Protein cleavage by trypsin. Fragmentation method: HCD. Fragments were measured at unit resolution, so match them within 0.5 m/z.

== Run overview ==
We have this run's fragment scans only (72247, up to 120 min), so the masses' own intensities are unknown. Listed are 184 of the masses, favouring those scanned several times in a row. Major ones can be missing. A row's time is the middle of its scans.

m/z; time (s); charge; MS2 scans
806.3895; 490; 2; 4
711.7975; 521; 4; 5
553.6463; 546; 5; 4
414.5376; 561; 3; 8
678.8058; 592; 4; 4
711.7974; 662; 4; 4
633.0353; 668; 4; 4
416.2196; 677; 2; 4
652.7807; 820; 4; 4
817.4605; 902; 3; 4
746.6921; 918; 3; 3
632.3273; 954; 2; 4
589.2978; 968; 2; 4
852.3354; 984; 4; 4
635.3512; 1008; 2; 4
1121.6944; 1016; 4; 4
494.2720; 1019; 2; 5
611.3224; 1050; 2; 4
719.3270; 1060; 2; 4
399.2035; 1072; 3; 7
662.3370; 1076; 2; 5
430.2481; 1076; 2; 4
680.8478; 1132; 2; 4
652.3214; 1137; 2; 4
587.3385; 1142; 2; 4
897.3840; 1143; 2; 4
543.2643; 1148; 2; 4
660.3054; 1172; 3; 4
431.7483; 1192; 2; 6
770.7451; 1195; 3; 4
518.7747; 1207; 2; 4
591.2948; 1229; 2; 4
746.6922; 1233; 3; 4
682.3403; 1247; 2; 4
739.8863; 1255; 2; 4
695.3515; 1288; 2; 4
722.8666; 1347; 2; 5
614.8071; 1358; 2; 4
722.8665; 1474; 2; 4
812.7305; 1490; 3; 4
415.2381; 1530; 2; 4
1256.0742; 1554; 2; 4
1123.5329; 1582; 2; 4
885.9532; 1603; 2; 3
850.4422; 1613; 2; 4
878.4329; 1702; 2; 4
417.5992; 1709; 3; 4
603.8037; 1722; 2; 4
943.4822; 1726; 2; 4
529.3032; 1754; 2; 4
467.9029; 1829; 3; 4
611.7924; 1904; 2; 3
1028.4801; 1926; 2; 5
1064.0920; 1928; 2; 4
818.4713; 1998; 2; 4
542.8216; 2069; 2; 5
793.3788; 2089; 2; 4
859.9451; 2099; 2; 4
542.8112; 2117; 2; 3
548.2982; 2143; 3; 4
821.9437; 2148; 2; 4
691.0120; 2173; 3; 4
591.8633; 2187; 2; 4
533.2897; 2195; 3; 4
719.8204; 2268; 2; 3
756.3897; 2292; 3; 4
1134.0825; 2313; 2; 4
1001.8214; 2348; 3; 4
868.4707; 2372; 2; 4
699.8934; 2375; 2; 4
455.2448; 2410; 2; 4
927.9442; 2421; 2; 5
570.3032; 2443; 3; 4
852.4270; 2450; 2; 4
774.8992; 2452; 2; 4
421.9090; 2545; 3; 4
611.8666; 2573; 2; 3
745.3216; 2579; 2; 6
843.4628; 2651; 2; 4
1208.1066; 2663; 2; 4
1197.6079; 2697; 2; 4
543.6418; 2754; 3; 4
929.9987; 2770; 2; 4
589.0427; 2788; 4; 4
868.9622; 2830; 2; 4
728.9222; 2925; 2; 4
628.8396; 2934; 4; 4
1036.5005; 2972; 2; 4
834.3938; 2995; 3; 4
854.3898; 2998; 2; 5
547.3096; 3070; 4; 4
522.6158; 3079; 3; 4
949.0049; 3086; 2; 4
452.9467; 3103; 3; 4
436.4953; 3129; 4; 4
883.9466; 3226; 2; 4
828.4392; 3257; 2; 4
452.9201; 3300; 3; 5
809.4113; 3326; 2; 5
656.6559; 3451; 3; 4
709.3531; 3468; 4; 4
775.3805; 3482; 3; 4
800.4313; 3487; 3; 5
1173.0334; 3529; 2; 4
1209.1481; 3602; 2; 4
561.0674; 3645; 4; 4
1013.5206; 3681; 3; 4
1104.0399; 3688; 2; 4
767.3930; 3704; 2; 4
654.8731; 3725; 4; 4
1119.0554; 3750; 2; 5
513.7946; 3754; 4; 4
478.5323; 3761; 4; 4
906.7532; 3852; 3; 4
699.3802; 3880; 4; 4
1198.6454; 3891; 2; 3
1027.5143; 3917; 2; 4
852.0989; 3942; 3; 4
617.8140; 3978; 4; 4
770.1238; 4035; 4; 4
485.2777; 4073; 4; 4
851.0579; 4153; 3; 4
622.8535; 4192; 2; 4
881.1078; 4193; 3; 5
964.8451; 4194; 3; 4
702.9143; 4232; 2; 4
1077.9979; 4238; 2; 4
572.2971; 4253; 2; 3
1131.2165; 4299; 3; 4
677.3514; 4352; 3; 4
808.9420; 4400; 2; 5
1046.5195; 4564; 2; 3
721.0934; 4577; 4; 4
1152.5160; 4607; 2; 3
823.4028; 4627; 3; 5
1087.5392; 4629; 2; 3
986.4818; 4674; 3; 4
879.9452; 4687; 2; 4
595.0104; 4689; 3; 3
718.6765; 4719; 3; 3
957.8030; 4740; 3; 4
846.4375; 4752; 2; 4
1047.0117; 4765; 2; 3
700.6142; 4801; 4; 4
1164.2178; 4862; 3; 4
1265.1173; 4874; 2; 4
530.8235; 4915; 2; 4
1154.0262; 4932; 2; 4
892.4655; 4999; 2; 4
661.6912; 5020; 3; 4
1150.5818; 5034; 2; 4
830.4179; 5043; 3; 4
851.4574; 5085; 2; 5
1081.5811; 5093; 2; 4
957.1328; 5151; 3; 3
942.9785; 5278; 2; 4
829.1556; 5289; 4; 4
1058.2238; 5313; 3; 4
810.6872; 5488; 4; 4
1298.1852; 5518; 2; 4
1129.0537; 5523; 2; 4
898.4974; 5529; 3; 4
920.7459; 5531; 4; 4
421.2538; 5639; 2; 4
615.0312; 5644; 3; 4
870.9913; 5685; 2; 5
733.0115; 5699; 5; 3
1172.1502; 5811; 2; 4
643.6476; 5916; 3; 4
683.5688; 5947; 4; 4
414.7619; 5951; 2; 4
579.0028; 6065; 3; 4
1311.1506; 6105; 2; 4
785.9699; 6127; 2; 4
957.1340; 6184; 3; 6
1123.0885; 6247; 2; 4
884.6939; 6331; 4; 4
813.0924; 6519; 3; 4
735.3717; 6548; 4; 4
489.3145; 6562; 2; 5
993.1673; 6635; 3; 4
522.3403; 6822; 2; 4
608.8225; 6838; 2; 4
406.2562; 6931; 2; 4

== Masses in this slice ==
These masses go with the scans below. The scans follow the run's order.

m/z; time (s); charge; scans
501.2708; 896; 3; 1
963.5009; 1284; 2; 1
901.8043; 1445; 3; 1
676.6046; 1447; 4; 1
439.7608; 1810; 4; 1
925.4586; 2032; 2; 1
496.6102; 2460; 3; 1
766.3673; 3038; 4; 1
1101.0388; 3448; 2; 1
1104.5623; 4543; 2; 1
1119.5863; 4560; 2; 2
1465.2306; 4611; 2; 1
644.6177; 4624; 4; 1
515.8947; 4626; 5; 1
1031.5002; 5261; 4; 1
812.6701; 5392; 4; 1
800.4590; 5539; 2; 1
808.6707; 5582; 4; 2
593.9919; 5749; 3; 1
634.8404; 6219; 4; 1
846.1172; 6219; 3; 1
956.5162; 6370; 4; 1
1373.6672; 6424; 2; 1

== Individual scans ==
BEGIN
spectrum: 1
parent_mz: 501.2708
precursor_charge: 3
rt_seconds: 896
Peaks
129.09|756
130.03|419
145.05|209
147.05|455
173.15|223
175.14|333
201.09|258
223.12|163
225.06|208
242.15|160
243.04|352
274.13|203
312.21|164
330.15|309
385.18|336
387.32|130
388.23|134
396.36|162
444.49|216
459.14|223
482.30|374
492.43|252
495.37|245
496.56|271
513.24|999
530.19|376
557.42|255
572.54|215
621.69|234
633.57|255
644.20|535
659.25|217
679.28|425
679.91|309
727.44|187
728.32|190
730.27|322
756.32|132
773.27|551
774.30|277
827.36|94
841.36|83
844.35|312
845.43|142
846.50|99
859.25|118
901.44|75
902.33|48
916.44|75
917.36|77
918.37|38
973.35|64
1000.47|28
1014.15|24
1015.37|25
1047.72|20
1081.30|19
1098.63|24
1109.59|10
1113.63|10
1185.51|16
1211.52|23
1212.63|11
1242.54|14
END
Candidate peptides:
  GSDELRDKVNGALK (prob. 0.98)
Ions assigned: {"147.05": "y1", "388.23": "y4", "844.35": "y8", "1113.63": "y10", "557.42": "y10^2", "679.28": "y12^2", "482.30": "y13^3", "145.05": "b2", "330.15": "b6^2", "773.27": "b7", "387.32": "b7^2", "901.44": "b8", "129.09": "y1-18", "827.36": "y8-17", "242.15": "y2-18 or b3-18", "621.69": "b12^2 or y11^2", "495.37": "p-18^3", "774.30": "b7 M+1", "845.43": "y8 M+1", "902.33": "b8 M+1"}

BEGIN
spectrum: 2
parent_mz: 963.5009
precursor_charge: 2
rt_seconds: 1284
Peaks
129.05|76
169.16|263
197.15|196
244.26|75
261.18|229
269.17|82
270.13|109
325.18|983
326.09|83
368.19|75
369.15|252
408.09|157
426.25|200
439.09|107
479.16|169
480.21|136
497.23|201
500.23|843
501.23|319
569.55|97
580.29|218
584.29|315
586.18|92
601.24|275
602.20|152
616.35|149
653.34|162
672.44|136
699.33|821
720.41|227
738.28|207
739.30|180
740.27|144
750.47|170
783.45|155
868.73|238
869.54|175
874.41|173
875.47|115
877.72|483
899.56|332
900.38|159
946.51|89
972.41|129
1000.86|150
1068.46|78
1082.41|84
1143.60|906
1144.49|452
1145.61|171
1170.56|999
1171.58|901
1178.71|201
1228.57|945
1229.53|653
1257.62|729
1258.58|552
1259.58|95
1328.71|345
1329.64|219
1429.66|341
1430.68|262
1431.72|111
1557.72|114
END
Candidate peptides:
  TAPVQTASPAQTTATPAAGGK (prob. 0.99)
Ions assigned: {"261.18": "y3", "500.23": "y6", "601.24": "y7", "672.44": "y8", "874.41": "y10", "1170.56": "y13", "1257.62": "y14", "1328.71": "y15", "1429.66": "y16", "1557.72": "y17", "877.72": "y19^2", "270.13": "b3", "369.15": "b4", "497.23": "b5", "129.05": "y1-18", "244.26": "y3-17", "584.29": "y7-17", "479.16": "b5-18", "580.29": "b6-18", "738.28": "b8-18", "501.23": "y6 M+1", "875.47": "y10 M+1", "1171.58": "y13 M+1", "1258.58": "y14 M+1", "1329.64": "y15 M+1", "1430.68": "y16 M+1"}

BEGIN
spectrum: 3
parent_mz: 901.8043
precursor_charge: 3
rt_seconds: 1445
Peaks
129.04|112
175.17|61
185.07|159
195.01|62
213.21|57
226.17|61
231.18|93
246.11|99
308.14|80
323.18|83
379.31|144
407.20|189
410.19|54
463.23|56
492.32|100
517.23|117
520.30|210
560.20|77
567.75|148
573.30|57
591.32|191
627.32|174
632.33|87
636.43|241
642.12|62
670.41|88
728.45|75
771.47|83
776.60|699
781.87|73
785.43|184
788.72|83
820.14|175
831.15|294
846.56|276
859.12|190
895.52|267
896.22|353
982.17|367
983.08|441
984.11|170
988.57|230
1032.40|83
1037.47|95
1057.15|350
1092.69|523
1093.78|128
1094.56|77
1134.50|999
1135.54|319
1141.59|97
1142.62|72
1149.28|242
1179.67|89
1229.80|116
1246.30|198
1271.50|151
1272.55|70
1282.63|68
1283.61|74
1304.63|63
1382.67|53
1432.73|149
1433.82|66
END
Candidate peptides:
  VIGHLAHGNLEYKHPYLEDRDVK (prob. 0.99)
Ions assigned: {"246.11": "y2", "517.23": "y4", "632.33": "y5", "1037.47": "y8", "1134.50": "y9", "567.75": "y9^2", "1271.50": "y10", "636.43": "y10^2", "781.87": "y12^2", "846.56": "y13^2", "988.57": "y16^2", "1057.15": "y17^2", "1092.69": "y18^2", "1149.28": "y19^2", "1246.30": "y21^2", "831.15": "y21^3", "213.21": "b2", "407.20": "b4", "520.30": "b5", "591.32": "b6", "728.45": "b7", "1141.59": "b11", "1304.63": "b12", "1432.73": "b13", "1229.80": "b21^2", "820.14": "b21^3", "129.04": "y1-18", "1382.67": "y11-17", "573.30": "b6-18", "776.60": "b14-18^2", "185.07": "a2", "492.32": "a5", "785.43": "b8 or b14^2", "1135.54": "y9 M+1", "1142.62": "b11 M+1", "1272.55": "y10 M+1", "1433.82": "b13 M+1"}

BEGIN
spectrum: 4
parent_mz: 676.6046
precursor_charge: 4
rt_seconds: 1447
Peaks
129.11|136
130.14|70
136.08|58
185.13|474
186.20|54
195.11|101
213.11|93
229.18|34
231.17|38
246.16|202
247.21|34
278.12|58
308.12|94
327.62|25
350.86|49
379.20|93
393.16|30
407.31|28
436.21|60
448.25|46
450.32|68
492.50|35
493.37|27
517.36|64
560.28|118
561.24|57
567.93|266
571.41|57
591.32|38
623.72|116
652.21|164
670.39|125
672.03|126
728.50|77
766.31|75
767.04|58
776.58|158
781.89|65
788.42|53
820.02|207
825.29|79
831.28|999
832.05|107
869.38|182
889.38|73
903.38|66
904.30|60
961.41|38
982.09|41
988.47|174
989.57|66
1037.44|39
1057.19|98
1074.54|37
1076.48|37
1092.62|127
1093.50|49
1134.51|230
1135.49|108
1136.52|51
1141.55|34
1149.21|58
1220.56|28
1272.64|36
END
The same neutral mass as scan 3, at another charge and at about the same time. Shared peaks include that scan's y8, y9, y9^2, y16^2, y17^2, y18^2, y19^2 and y21^3.
Candidate peptides:
  VIGHLAHGNLEYKHPYLEDRDVK (prob. 0.99)
Ions assigned: {"246.16": "y2", "517.36": "y4", "1037.44": "y8", "1134.51": "y9", "567.93": "y9^2", "988.47": "y16^2", "1057.19": "y17^2", "1092.62": "y18^2", "1149.21": "y19^2", "831.28": "y21^3", "213.11": "b2", "407.31": "b4", "591.32": "b6", "728.50": "b7", "393.16": "b8^2", "450.32": "b9^2", "1141.55": "b11", "571.41": "b11^2", "820.02": "b21^3", "129.11": "y1-18", "229.18": "y2-17", "195.11": "b2-18", "776.58": "b14-18^2", "185.13": "a2", "379.20": "a4", "136.08": "imm(Y)", "1135.49": "y9 M+1"}

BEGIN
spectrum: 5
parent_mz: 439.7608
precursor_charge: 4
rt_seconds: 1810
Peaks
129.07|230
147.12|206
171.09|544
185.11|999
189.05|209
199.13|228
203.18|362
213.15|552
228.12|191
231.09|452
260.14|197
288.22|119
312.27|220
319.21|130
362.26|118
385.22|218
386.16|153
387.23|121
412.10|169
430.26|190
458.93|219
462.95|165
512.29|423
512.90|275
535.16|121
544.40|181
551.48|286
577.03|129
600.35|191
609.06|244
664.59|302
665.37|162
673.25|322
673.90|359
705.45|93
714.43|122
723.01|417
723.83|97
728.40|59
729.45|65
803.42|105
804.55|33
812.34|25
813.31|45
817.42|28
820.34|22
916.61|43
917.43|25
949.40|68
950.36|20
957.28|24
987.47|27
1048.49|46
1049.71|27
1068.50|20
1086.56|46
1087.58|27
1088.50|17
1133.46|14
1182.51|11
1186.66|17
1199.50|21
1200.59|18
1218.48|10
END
Candidate peptides:
  VLVVEDNALLRHHLK (prob. 0.99)
Ions assigned: {"147.12": "y1", "260.14": "y2", "199.13": "y3^2", "803.42": "y6", "916.61": "y7", "458.93": "y7^2", "987.47": "y8", "551.48": "y9^2", "609.06": "y10^2", "673.25": "y11^2", "723.01": "y12^2", "213.15": "b2", "312.27": "b3", "385.22": "b7^2", "129.07": "y1-18", "664.59": "y11-18^2", "1048.49": "b10-18", "185.11": "a2", "804.55": "y6 M+1", "917.43": "y7 M+1"}

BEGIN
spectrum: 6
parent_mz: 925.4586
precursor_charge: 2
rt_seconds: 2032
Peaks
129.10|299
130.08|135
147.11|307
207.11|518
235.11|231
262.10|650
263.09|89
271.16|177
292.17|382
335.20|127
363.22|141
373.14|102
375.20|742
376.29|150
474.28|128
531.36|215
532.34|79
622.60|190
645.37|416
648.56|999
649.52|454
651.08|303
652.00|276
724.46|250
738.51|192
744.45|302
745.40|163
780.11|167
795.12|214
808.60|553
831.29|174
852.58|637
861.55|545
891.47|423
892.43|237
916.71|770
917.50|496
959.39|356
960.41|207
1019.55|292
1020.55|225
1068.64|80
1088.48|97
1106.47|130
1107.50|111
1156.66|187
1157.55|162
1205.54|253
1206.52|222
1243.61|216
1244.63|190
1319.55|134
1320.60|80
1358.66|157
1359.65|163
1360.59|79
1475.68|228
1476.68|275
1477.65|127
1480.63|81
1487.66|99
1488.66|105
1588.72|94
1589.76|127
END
Candidate peptides:
  SFGAEDSHKFVNGVLDK (prob. 0.99)
Ions assigned: {"147.11": "y1", "262.10": "y2", "375.20": "y3", "474.28": "y4", "531.36": "y5", "645.37": "y6", "744.45": "y7", "891.47": "y8", "1019.55": "y9", "1156.66": "y10", "1243.61": "y11", "622.60": "y11^2", "1358.66": "y12", "1487.66": "y13", "780.11": "y14^2", "808.60": "y15^2", "235.11": "b2", "292.17": "b3", "363.22": "b4", "831.29": "b8", "959.39": "b9", "1106.47": "b10", "1205.54": "b11", "1319.55": "b12", "1475.68": "b14", "738.51": "b14^2", "1588.72": "b15", "795.12": "b15^2", "852.58": "b16^2", "129.10": "y1-18", "1088.48": "b10-18", "1359.65": "b13-17", "207.11": "a2", "335.20": "a4", "916.71": "p-18^2", "376.29": "y3 M+1", "532.34": "y5 M+1", "745.40": "y7 M+1", "892.43": "y8 M+1", "960.41": "b9 M+1", "1020.55": "y9 M+1", "1107.50": "b10 M+1", "1157.55": "y10 M+1", "1206.52": "b11 M+1", "1244.63": "y11 M+1", "1320.60": "b12 M+1", "1360.59": "b13-17 M+1", "1488.66": "y13 M+1"}

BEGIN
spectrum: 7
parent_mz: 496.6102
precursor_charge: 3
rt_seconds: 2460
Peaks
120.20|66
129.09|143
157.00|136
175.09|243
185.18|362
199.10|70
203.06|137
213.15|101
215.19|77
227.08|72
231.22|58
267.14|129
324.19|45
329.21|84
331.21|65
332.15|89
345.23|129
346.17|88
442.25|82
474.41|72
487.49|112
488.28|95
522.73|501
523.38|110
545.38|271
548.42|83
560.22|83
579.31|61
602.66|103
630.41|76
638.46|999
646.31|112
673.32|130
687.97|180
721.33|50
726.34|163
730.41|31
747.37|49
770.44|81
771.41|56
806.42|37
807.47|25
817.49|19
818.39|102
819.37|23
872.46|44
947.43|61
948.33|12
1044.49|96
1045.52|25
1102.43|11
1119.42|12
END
Candidate peptides: unknown

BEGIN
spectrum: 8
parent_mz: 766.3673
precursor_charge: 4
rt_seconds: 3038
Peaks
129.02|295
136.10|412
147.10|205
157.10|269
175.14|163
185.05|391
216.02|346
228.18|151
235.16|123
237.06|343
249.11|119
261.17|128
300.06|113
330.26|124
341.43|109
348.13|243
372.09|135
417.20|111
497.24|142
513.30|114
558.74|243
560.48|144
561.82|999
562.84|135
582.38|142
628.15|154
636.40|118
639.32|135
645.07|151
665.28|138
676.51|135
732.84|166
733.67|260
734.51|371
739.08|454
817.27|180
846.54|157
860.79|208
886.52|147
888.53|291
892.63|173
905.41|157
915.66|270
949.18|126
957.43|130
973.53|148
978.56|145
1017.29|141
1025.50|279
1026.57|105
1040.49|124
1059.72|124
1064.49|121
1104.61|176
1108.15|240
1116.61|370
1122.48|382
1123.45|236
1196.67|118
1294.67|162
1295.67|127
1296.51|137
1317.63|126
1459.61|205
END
Candidate peptides:
  SPYSTFYPPYHSPELATPPGHGTLDNSK via the M+2 peak (prob. 0.90)
Ions assigned: {"147.10": "y1", "734.51": "y7", "1025.50": "y10", "1122.48": "y11", "561.82": "y11^2", "1294.67": "y13", "817.27": "y16^2", "1059.72": "y20^2", "1108.15": "y21^2", "739.08": "y21^3", "185.05": "b2", "1040.49": "b9", "129.02": "y1-18", "1104.61": "y11-18", "417.20": "b4-18", "665.28": "b6-18", "157.10": "a2", "348.13": "y3 or b3", "513.30": "y10^2 or y15^3", "860.79": "y17^2 or b24-18^3", "905.41": "y25^3 or b25^3", "136.10": "imm(Y)", "1026.57": "y10 M+1", "1123.45": "y11 M+1", "1295.67": "y13 M+1"}

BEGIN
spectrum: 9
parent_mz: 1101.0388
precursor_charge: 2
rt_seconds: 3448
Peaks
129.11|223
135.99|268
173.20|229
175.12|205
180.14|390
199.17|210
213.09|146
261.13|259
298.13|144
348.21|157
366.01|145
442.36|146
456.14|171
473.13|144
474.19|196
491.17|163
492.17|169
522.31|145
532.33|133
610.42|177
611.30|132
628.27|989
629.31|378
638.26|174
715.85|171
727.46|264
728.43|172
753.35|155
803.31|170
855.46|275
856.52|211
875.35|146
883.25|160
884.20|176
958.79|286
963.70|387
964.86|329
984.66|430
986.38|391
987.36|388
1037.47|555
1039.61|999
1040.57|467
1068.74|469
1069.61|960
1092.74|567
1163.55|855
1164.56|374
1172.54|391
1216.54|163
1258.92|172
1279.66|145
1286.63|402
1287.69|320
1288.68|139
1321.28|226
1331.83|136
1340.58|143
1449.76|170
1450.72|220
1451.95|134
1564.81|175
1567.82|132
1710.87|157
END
Candidate peptides:
  LM[Oxidation]TEFNYNSVMQVPRVEK (prob. 0.99)
Ions assigned: {"628.27": "y5", "727.46": "y6", "855.46": "y7", "986.38": "y8", "1172.54": "y10", "1286.63": "y11", "1449.76": "y12", "1710.87": "y14", "261.13": "b2", "491.17": "b4", "638.26": "b5", "963.70": "b16^2", "129.11": "y1-18", "473.13": "b4-18", "610.42": "y5-18 or a5", "135.99": "imm(Y)", "629.31": "y5 M+1", "1287.69": "y11 M+1"}

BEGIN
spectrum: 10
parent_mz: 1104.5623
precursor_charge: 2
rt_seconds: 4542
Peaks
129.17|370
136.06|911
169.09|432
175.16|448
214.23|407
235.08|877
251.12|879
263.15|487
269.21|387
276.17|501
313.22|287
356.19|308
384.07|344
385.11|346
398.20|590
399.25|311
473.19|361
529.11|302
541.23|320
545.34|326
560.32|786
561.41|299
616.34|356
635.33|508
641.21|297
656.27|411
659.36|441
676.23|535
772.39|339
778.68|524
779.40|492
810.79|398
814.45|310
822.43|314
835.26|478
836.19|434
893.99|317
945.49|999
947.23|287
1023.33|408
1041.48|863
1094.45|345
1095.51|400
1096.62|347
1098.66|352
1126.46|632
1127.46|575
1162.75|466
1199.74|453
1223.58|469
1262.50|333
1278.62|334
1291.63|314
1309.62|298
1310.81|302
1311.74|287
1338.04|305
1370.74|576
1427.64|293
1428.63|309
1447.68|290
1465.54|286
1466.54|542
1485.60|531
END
Candidate peptides: unknown

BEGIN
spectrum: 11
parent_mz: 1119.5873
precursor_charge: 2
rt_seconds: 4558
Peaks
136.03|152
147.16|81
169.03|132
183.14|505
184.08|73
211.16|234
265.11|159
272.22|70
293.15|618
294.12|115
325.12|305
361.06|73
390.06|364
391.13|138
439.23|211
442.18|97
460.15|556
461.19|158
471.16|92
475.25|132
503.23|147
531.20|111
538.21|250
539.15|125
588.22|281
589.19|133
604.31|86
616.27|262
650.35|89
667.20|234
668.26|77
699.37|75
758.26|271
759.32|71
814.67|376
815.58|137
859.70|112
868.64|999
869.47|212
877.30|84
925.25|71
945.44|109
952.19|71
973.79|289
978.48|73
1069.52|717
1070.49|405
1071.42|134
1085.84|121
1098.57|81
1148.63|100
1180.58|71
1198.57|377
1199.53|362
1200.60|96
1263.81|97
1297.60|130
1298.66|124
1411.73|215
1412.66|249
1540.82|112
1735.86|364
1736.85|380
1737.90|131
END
Candidate peptides:
  YEPIPVQNVEPTLGIGAPTDK (prob. 0.99)
Ions assigned: {"147.16": "y1", "460.15": "y4", "531.20": "y5", "588.22": "y6", "758.26": "y8", "1069.52": "y11", "1198.57": "y12", "1297.60": "y13", "1411.73": "y14", "1735.86": "y17", "868.64": "y17^2", "925.25": "y18^2", "973.79": "y19^2", "293.15": "b2", "390.06": "b3", "503.23": "b4", "699.37": "b6", "442.18": "y4-18", "1180.58": "y12-18", "265.11": "a2", "475.25": "a4", "391.13": "b3 M+1", "461.19": "y4 M+1", "589.19": "y6 M+1", "759.32": "y8 M+1", "1070.49": "y11 M+1", "1298.66": "y13 M+1", "1736.85": "y17 M+1"}

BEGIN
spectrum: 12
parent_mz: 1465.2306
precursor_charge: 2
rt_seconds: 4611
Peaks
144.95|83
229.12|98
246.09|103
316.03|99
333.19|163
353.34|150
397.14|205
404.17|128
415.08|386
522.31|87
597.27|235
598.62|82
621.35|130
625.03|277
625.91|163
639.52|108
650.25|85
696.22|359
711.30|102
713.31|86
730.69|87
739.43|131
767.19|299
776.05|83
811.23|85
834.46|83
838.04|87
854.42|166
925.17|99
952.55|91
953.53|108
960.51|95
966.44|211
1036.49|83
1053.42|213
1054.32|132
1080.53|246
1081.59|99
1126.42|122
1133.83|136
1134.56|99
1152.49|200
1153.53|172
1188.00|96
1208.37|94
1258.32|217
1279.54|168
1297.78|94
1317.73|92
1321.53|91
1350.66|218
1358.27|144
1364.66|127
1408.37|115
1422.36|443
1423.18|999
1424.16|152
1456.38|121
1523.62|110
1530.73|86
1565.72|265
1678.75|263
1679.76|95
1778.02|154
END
Candidate peptides:
  PSDDPIAASQAVVLSQAQAQNSQYTLAR (prob. 0.99)
Ions assigned: {"246.09": "y2", "952.55": "y8", "1080.53": "y9", "1279.54": "y11", "1350.66": "y12", "1565.72": "y14", "1678.75": "y15", "1258.32": "y24^2", "415.08": "b4", "696.22": "b7", "767.19": "b8", "854.42": "b9", "1053.42": "b11", "1152.49": "b12", "1364.66": "b14", "229.12": "y2-17", "397.14": "b4-18", "1036.49": "b11-17", "597.27": "a6", "1134.56": "b12-18 or y10-17", "1456.38": "p-18^2", "1054.32": "b11 M+1", "1081.59": "y9 M+1", "1153.53": "b12 M+1", "1679.76": "y15 M+1"}

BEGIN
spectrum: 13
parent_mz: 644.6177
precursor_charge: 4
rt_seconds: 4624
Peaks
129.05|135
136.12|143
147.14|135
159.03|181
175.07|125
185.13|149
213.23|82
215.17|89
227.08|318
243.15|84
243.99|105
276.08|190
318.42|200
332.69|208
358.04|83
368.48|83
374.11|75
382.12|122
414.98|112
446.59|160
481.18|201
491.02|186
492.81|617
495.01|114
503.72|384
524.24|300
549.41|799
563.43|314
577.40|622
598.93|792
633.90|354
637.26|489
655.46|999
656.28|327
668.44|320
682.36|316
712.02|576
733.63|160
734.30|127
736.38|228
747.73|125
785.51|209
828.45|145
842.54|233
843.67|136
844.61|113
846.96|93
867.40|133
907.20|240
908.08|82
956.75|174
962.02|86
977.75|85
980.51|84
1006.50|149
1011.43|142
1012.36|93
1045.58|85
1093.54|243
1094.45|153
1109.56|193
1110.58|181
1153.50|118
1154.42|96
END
Candidate peptides:
  ERHQIVENFLLVLGVSPEIARR (prob. 0.99)
Ions assigned: {"175.07": "y1", "828.45": "y7", "414.98": "y7^2", "492.81": "y9^2", "549.41": "y10^2", "598.93": "y11^2", "655.46": "y12^2", "712.02": "y13^2", "785.51": "y14^2", "524.24": "y14^3", "842.54": "y15^2", "907.20": "y16^2", "956.75": "y17^2", "276.08": "b4^2", "332.69": "b5^2", "382.12": "b6^2", "1006.50": "b8", "503.72": "b8^2", "1153.50": "b9", "577.40": "b9^2", "633.90": "b10^2", "1154.42": "b9 M+1"}

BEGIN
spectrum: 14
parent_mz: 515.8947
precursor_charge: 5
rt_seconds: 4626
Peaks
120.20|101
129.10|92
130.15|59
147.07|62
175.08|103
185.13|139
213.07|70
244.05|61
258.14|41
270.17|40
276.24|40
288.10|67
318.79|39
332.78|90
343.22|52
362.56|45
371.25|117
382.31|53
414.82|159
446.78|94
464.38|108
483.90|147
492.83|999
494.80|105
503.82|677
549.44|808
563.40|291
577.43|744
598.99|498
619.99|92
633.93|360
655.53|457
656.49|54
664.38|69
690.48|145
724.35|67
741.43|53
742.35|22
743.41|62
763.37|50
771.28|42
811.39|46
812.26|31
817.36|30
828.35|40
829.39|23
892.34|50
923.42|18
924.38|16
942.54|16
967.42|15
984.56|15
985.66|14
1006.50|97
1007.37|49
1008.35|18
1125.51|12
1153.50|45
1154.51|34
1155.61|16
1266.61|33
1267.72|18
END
The same neutral mass as scan 13, at another charge and at about the same time. Recurring here: that scan's b10^2, y1, y7, y7^2, y9^2, y10^2, y11^2 and y12^2.
Candidate peptides:
  ERHQIVENFLLVLGVSPEIARR (prob. 0.98)
Ions assigned: {"175.08": "y1", "741.43": "y6", "371.25": "y6^2", "828.35": "y7", "414.82": "y7^2", "464.38": "y8^2", "984.56": "y9", "492.83": "y9^2", "549.44": "y10^2", "598.99": "y11^2", "655.53": "y12^2", "276.24": "b4^2", "664.38": "b5", "332.78": "b5^2", "763.37": "b6", "382.31": "b6^2", "892.34": "b7", "446.78": "b7^2", "1006.50": "b8", "503.82": "b8^2", "1153.50": "b9", "577.43": "b9^2", "1266.61": "b10", "633.93": "b10^2", "690.48": "b11^2", "724.35": "y6-17", "811.39": "y7-17", "494.80": "b8-18^2", "120.20": "imm(F)", "742.35": "y6 M+1", "812.26": "y7-17 M+1", "829.39": "y7 M+1", "1007.37": "b8 M+1", "1154.51": "b9 M+1", "1267.72": "b10 M+1"}

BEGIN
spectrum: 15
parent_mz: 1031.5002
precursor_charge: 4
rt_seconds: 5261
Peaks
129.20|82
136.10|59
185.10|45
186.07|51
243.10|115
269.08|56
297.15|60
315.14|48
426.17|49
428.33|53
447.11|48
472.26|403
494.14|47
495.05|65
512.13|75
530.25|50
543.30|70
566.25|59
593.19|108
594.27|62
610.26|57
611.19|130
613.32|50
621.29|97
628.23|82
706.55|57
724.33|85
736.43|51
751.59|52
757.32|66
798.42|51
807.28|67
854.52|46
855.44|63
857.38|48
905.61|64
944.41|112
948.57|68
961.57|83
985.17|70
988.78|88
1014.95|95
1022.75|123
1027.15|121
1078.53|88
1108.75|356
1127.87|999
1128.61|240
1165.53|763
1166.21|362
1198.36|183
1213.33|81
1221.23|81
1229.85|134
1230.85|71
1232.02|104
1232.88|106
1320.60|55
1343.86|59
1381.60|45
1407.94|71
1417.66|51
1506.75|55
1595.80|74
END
Candidate peptides:
  ANGANTVIGPLNWDEKGDLKGFDFGVFQWHADGSSTAAK via the M+2 peak (prob. 0.60)
  ANGANTVIGPLN[Deamidated]WDEKGDLKGFDFGVFQWHADGSSTAAK via the M+1 peak (prob. 0.15)
  ANGANTVIGPLNWDEKGDLKGFDFGVFQ[Deamidated]WHADGSSTAAK via the M+1 peak (prob. 0.10)
A deamidated peptide is hard to tell from a heavier isotope of the unmodified one.
Ions assigned (top candidate): {"621.29": "y7", "736.43": "y8", "807.28": "y9", "944.41": "y10", "1014.95": "y19^2", "1078.53": "y20^2", "1221.23": "y23^2", "1108.75": "y30^3", "1127.87": "y31^3", "1165.53": "y32^3", "1232.02": "y34^3", "186.07": "b2", "243.10": "b3", "428.33": "b5", "628.23": "b7", "798.42": "b9", "129.20": "y1-18", "297.15": "b4-17", "512.13": "b6-17", "610.26": "b7-18", "611.19": "b7-17", "724.33": "b8-17", "1198.36": "y33^3 or b23-18^2"}

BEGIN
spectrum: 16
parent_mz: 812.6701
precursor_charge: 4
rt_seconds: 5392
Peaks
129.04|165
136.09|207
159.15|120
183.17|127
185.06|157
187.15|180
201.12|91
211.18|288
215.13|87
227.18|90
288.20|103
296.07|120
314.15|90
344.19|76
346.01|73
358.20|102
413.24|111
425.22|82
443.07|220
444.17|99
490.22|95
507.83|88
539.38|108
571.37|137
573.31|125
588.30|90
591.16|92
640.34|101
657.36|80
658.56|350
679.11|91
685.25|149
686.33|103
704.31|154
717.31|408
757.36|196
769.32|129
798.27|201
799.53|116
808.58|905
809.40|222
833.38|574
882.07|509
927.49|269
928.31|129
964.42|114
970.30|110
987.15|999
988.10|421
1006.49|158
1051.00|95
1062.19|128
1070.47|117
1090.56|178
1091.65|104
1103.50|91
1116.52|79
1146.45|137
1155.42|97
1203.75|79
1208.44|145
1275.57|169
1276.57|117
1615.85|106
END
Candidate peptides:
  KM[Oxidation]DVTIEPSEEPLFPADELYGIVGANLKR (prob. 0.99)
Ions assigned: {"757.36": "y7", "927.49": "y9", "1090.56": "y10", "1203.75": "y11", "1615.85": "y15", "808.58": "y15^2", "539.38": "y15^3", "882.07": "y16^2", "588.30": "y16^3", "987.15": "y18^2", "658.56": "y18^3", "1116.52": "y20^2", "1208.44": "y22^2", "490.22": "b4", "591.16": "b5", "296.07": "b5^2", "704.31": "b6", "833.38": "b7", "1146.45": "b10", "1275.57": "b11", "640.34": "y6-18", "799.53": "y15-18^2", "1070.47": "b19-18^2", "136.09": "imm(Y)", "928.31": "y9 M+1", "1091.65": "y10 M+1", "1276.57": "b11 M+1"}

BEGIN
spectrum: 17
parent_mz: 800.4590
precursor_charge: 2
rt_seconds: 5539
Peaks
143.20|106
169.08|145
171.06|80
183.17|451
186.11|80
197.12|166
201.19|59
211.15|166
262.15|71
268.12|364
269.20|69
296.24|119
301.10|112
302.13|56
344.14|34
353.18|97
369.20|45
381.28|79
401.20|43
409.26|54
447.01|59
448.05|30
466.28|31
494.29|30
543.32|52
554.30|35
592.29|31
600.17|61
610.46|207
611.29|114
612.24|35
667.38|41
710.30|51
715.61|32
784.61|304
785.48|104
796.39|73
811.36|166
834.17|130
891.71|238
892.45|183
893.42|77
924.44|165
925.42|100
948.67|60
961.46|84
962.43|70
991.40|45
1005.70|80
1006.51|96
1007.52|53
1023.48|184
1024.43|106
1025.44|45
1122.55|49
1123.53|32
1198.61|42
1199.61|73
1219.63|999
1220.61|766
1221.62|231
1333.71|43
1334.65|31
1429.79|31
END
Candidate peptides:
  GLPIPVVITVYADRS (prob. 0.99)
Ions assigned: {"262.15": "y2", "611.29": "y5", "710.30": "y6", "811.36": "y7", "924.44": "y8", "1023.48": "y9", "1122.55": "y10", "1219.63": "y11", "610.46": "y11^2", "1429.79": "y13", "715.61": "y13^2", "171.06": "b2", "268.12": "b3", "381.28": "b4", "1006.51": "y9-17", "143.20": "a2", "353.18": "a4", "612.24": "y5 M+1", "925.42": "y8 M+1", "1007.52": "y9-17 M+1", "1024.43": "y9 M+1", "1123.53": "y10 M+1", "1220.61": "y11 M+1"}

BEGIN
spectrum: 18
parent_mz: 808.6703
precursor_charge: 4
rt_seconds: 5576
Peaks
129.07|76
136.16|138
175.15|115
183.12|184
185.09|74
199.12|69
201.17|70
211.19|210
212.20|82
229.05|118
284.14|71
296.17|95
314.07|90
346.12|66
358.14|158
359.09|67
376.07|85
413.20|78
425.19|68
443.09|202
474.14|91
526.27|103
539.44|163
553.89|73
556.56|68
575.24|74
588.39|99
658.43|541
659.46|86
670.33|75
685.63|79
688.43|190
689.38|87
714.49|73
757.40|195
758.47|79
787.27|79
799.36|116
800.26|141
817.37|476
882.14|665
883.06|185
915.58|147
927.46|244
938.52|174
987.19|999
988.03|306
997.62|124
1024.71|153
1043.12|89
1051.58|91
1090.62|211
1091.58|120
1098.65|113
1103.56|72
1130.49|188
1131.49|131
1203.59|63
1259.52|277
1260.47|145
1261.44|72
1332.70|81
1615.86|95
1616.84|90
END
Relative to scan 16, the neutral mass is about 16.00 Da lighter. The peaks in common include that scan's y9, y10, y11, y15, y15^3, y16^2, y16^3 and y18^2. Moved by the same mass: scan 16's b4 to 474.14, b5 to 575.24, b6 to 688.43, b7 to 817.37, b10 to 1130.49.
Candidate peptides:
  KMDVTIEPSEEPLFPADELYGIVGANLKR (prob. 0.99)
Ions assigned: {"175.15": "y1", "658.43": "y6", "757.40": "y7", "927.46": "y9", "1090.62": "y10", "1203.59": "y11", "1332.70": "y12", "1615.86": "y15", "539.44": "y15^3", "882.14": "y16^2", "588.39": "y16^3", "938.52": "y17^2", "987.19": "y18^2", "1051.58": "y19^2", "474.14": "b4", "575.24": "b5", "688.43": "b6", "817.37": "b7", "1130.49": "b10", "1259.52": "b11", "358.14": "b3-17", "670.33": "b6-18", "799.36": "b7-18 or y15-18^2", "136.16": "imm(Y)", "659.46": "y6 M+1", "689.38": "b6 M+1", "758.47": "y7 M+1", "1091.58": "y10 M+1", "1131.49": "b10 M+1", "1260.47": "b11 M+1"}

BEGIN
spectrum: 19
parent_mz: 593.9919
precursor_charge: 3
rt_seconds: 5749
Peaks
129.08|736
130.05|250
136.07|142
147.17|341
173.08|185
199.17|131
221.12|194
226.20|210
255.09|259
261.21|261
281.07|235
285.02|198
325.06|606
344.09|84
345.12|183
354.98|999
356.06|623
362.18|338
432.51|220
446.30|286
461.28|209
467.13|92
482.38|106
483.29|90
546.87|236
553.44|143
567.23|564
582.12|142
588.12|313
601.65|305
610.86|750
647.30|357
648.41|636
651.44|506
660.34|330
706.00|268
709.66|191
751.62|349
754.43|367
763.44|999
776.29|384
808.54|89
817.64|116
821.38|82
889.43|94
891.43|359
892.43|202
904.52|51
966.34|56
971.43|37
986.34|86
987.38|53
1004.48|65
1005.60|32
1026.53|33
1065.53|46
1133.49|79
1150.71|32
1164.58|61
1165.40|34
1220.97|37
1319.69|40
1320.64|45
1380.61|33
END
Candidate peptides:
  [Formyl]-ILDDLRHLESVVTNK (prob. 0.80)
Ions assigned: {"147.17": "y1", "261.21": "y2", "362.18": "y3", "461.28": "y4", "647.30": "y6", "776.29": "y7", "889.43": "y8", "1026.53": "y9", "648.41": "y11^2", "706.00": "y12^2", "763.44": "y13^2", "255.09": "b2", "754.43": "b6", "891.43": "b7", "446.30": "b7^2", "1004.48": "b8", "1133.49": "b9", "567.23": "b9^2", "610.86": "b10^2", "1319.69": "b11", "660.34": "b11^2", "709.66": "b12^2", "817.64": "b14^2", "129.08": "y1-18", "344.09": "y3-18", "345.12": "y3-17", "1164.58": "y10-18", "467.13": "b4-18", "651.44": "b11-18^2", "751.62": "b13-18^2", "808.54": "b14-18^2", "588.12": "p-18^3", "892.43": "b7 M+1", "1005.60": "b8 M+1", "1165.40": "y10-18 M+1"}

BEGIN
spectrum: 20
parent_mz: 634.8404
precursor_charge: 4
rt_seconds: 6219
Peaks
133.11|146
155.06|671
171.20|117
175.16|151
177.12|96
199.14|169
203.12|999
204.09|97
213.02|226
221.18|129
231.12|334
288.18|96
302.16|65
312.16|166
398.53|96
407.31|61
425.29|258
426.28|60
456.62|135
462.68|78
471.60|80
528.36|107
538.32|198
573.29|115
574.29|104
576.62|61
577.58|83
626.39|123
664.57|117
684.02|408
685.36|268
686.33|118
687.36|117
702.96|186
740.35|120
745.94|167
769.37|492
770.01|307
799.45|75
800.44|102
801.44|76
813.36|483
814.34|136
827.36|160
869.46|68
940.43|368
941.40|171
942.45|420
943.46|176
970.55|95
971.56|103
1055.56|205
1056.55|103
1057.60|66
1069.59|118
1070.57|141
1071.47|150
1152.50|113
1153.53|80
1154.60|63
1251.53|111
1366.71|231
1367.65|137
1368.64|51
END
Candidate peptides:
  VMAEN[Deamidated]GRLNALPDVLEQFIHLR (prob. 0.65)
  VMAENGRLN[Deamidated]ALPDVLEQFIHLR (prob. 0.15)
  VMAENGR[Deamidated]LNALPDVLEQFIHLR (prob. 0.05)
The site of the modification is ambiguous.
Ions assigned (top candidate): {"175.16": "y1", "288.18": "y2", "425.29": "y3", "538.32": "y4", "685.36": "y5", "813.36": "y6", "942.45": "y7", "471.60": "y7^2", "1055.56": "y8", "528.36": "y8^2", "1366.71": "y11", "684.02": "y11^2", "456.62": "y11^3", "740.35": "y12^2", "664.57": "y17^3", "702.96": "y18^3", "745.94": "y19^3", "769.37": "y20^3", "231.12": "b2", "302.16": "b3", "462.68": "y7-18^2", "576.62": "b11-18^2", "203.12": "a2", "213.02": "b2-18 or y3^2", "426.28": "y3 M+1", "686.33": "y5 M+1", "814.34": "y6 M+1", "943.46": "y7 M+1", "1367.65": "y11 M+1"}

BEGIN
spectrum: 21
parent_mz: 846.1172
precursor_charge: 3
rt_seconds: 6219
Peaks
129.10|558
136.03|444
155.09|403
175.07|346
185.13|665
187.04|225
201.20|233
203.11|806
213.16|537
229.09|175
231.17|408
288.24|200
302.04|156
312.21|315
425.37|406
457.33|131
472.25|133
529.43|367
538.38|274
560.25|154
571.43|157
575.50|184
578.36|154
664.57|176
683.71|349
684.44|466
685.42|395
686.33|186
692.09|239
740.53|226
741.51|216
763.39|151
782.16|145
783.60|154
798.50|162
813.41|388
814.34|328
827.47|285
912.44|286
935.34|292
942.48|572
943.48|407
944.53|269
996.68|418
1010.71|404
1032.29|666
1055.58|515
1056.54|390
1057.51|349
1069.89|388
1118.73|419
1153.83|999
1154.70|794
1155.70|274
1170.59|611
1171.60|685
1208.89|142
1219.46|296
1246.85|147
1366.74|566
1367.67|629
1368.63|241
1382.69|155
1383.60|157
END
Candidate peptides:
  VMAEN[Deamidated]GRLNALPDVLEQFIHLR (prob. 0.65)
  VMAENGRLN[Deamidated]ALPDVLEQFIHLR (prob. 0.25)
The site of the modification is ambiguous.
Ions assigned (top candidate): {"175.07": "y1", "288.24": "y2", "425.37": "y3", "538.38": "y4", "685.42": "y5", "813.41": "y6", "942.48": "y7", "472.25": "y7^2", "1055.58": "y8", "1154.70": "y9", "1366.74": "y11", "683.71": "y11^2", "740.53": "y12^2", "664.57": "y17^3", "1153.83": "y20^2", "1219.46": "y21^2", "231.17": "b2", "529.43": "b10^2", "1170.59": "b11", "1382.69": "b13", "692.09": "b13^2", "203.11": "a2", "213.16": "y3^2 or b2-18", "302.04": "b3 or b6^2", "686.33": "y5 M+1", "943.48": "y7 M+1", "1155.70": "y9 M+1", "1383.60": "b13 M+1"}

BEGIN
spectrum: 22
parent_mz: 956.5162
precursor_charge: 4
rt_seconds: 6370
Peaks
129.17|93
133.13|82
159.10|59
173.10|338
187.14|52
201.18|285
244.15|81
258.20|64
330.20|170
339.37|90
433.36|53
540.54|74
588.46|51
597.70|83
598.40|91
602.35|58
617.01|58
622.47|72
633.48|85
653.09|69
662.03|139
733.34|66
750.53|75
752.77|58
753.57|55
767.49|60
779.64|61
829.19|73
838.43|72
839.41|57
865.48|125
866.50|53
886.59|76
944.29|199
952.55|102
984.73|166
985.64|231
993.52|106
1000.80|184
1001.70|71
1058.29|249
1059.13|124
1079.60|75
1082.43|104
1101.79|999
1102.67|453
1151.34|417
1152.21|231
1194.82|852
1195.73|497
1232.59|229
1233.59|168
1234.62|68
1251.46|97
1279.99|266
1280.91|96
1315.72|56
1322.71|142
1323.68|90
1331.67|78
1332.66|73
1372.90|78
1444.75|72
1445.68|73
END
Candidate peptides:
  SIEPLKVALQDAGLSVSDIDDVILVGGQTRMPMVQK (prob. 0.99)
Ions assigned: {"602.35": "y5", "733.34": "y6", "588.46": "y10^2", "1232.59": "y11", "617.01": "y11^2", "1331.67": "y12", "1444.75": "y13", "779.64": "y14^2", "886.59": "y16^2", "944.29": "y17^2", "1000.80": "y18^2", "1058.29": "y19^2", "1101.79": "y20^2", "1151.34": "y21^2", "1251.46": "y23^2", "1279.99": "y24^2", "1372.90": "y26^2", "201.18": "b2", "330.20": "b3", "767.49": "b7", "838.43": "b8", "1079.60": "b10", "597.70": "b11^2", "633.48": "b12^2", "1322.71": "b13", "662.03": "b13^2", "129.17": "y1-18", "258.20": "y2-17", "750.53": "b7-17", "173.10": "a2", "1194.82": "y22^2 or b11", "1233.59": "y11 M+1", "1323.68": "b13 M+1", "1332.66": "y12 M+1", "1445.68": "y13 M+1"}

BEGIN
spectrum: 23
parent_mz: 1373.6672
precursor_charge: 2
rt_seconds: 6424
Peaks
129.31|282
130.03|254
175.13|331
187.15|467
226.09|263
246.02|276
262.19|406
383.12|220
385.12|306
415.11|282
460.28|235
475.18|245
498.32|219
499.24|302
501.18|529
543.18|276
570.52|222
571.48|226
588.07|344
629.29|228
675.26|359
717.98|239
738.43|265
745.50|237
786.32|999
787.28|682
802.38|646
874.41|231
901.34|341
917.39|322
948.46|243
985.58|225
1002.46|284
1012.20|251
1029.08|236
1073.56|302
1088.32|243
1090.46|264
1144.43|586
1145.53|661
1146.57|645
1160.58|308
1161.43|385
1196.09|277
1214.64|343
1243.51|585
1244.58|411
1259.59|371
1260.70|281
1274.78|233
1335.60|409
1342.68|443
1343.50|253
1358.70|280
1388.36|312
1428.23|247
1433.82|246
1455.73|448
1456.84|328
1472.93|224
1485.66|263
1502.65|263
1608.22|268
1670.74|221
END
Candidate peptides:
  NMITGAAQMDGAILVVAATDGPM[Oxidation]PQTR via the M+1 peak (prob. 0.80)
Ions assigned: {"175.13": "y1", "501.18": "y4", "745.50": "y6", "802.38": "y7", "917.39": "y8", "1160.58": "y11", "1259.59": "y12", "1358.70": "y13", "246.02": "b2", "460.28": "b4", "588.07": "b6", "1090.46": "b11", "1161.43": "b12", "1274.78": "b13", "499.24": "b5-18", "901.34": "b9-17", "1073.56": "b11-17", "1144.43": "b12-17", "1260.70": "y12 M+1"}

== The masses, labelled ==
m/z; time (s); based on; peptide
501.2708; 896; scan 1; GSDELRDKVNGALK
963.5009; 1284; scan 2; TAPVQTASPAQTTATPAAGGK
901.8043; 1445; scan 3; VIGHLAHGNLEYKHPYLEDRDVK
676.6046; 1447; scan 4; VIGHLAHGNLEYKHPYLEDRDVK
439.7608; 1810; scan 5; VLVVEDNALLRHHLK
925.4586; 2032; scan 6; SFGAEDSHKFVNGVLDK
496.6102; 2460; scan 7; unassigned
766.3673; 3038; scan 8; SPYSTFYPPYHSPELATPPGHGTLDNSK via the M+2 peak
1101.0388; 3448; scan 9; LM[Oxidation]TEFNYNSVMQVPRVEK
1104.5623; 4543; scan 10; unassigned
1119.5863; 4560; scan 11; YEPIPVQNVEPTLGIGAPTDK
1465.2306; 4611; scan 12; PSDDPIAASQAVVLSQAQAQNSQYTLAR
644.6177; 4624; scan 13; ERHQIVENFLLVLGVSPEIARR
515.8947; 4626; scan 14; ERHQIVENFLLVLGVSPEIARR
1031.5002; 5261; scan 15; ANGANTVIGPLNWDEKGDLKGFDFGVFQWHADGSSTAAK via the M+2 peak (uncertain)
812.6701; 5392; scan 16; KM[Oxidation]DVTIEPSEEPLFPADELYGIVGANLKR
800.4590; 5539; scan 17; GLPIPVVITVYADRS
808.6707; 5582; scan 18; KMDVTIEPSEEPLFPADELYGIVGANLKR
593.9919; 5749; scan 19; [Formyl]-ILDDLRHLESVVTNK (uncertain)
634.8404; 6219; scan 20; VMAEN[Deamidated]GRLNALPDVLEQFIHLR (site uncertain)
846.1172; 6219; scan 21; VMAEN[Deamidated]GRLNALPDVLEQFIHLR (site uncertain)
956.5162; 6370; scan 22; SIEPLKVALQDAGLSVSDIDDVILVGGQTRMPMVQK
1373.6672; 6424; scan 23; NMITGAAQMDGAILVVAATDGPM[Oxidation]PQTR via the M+1 peak (uncertain)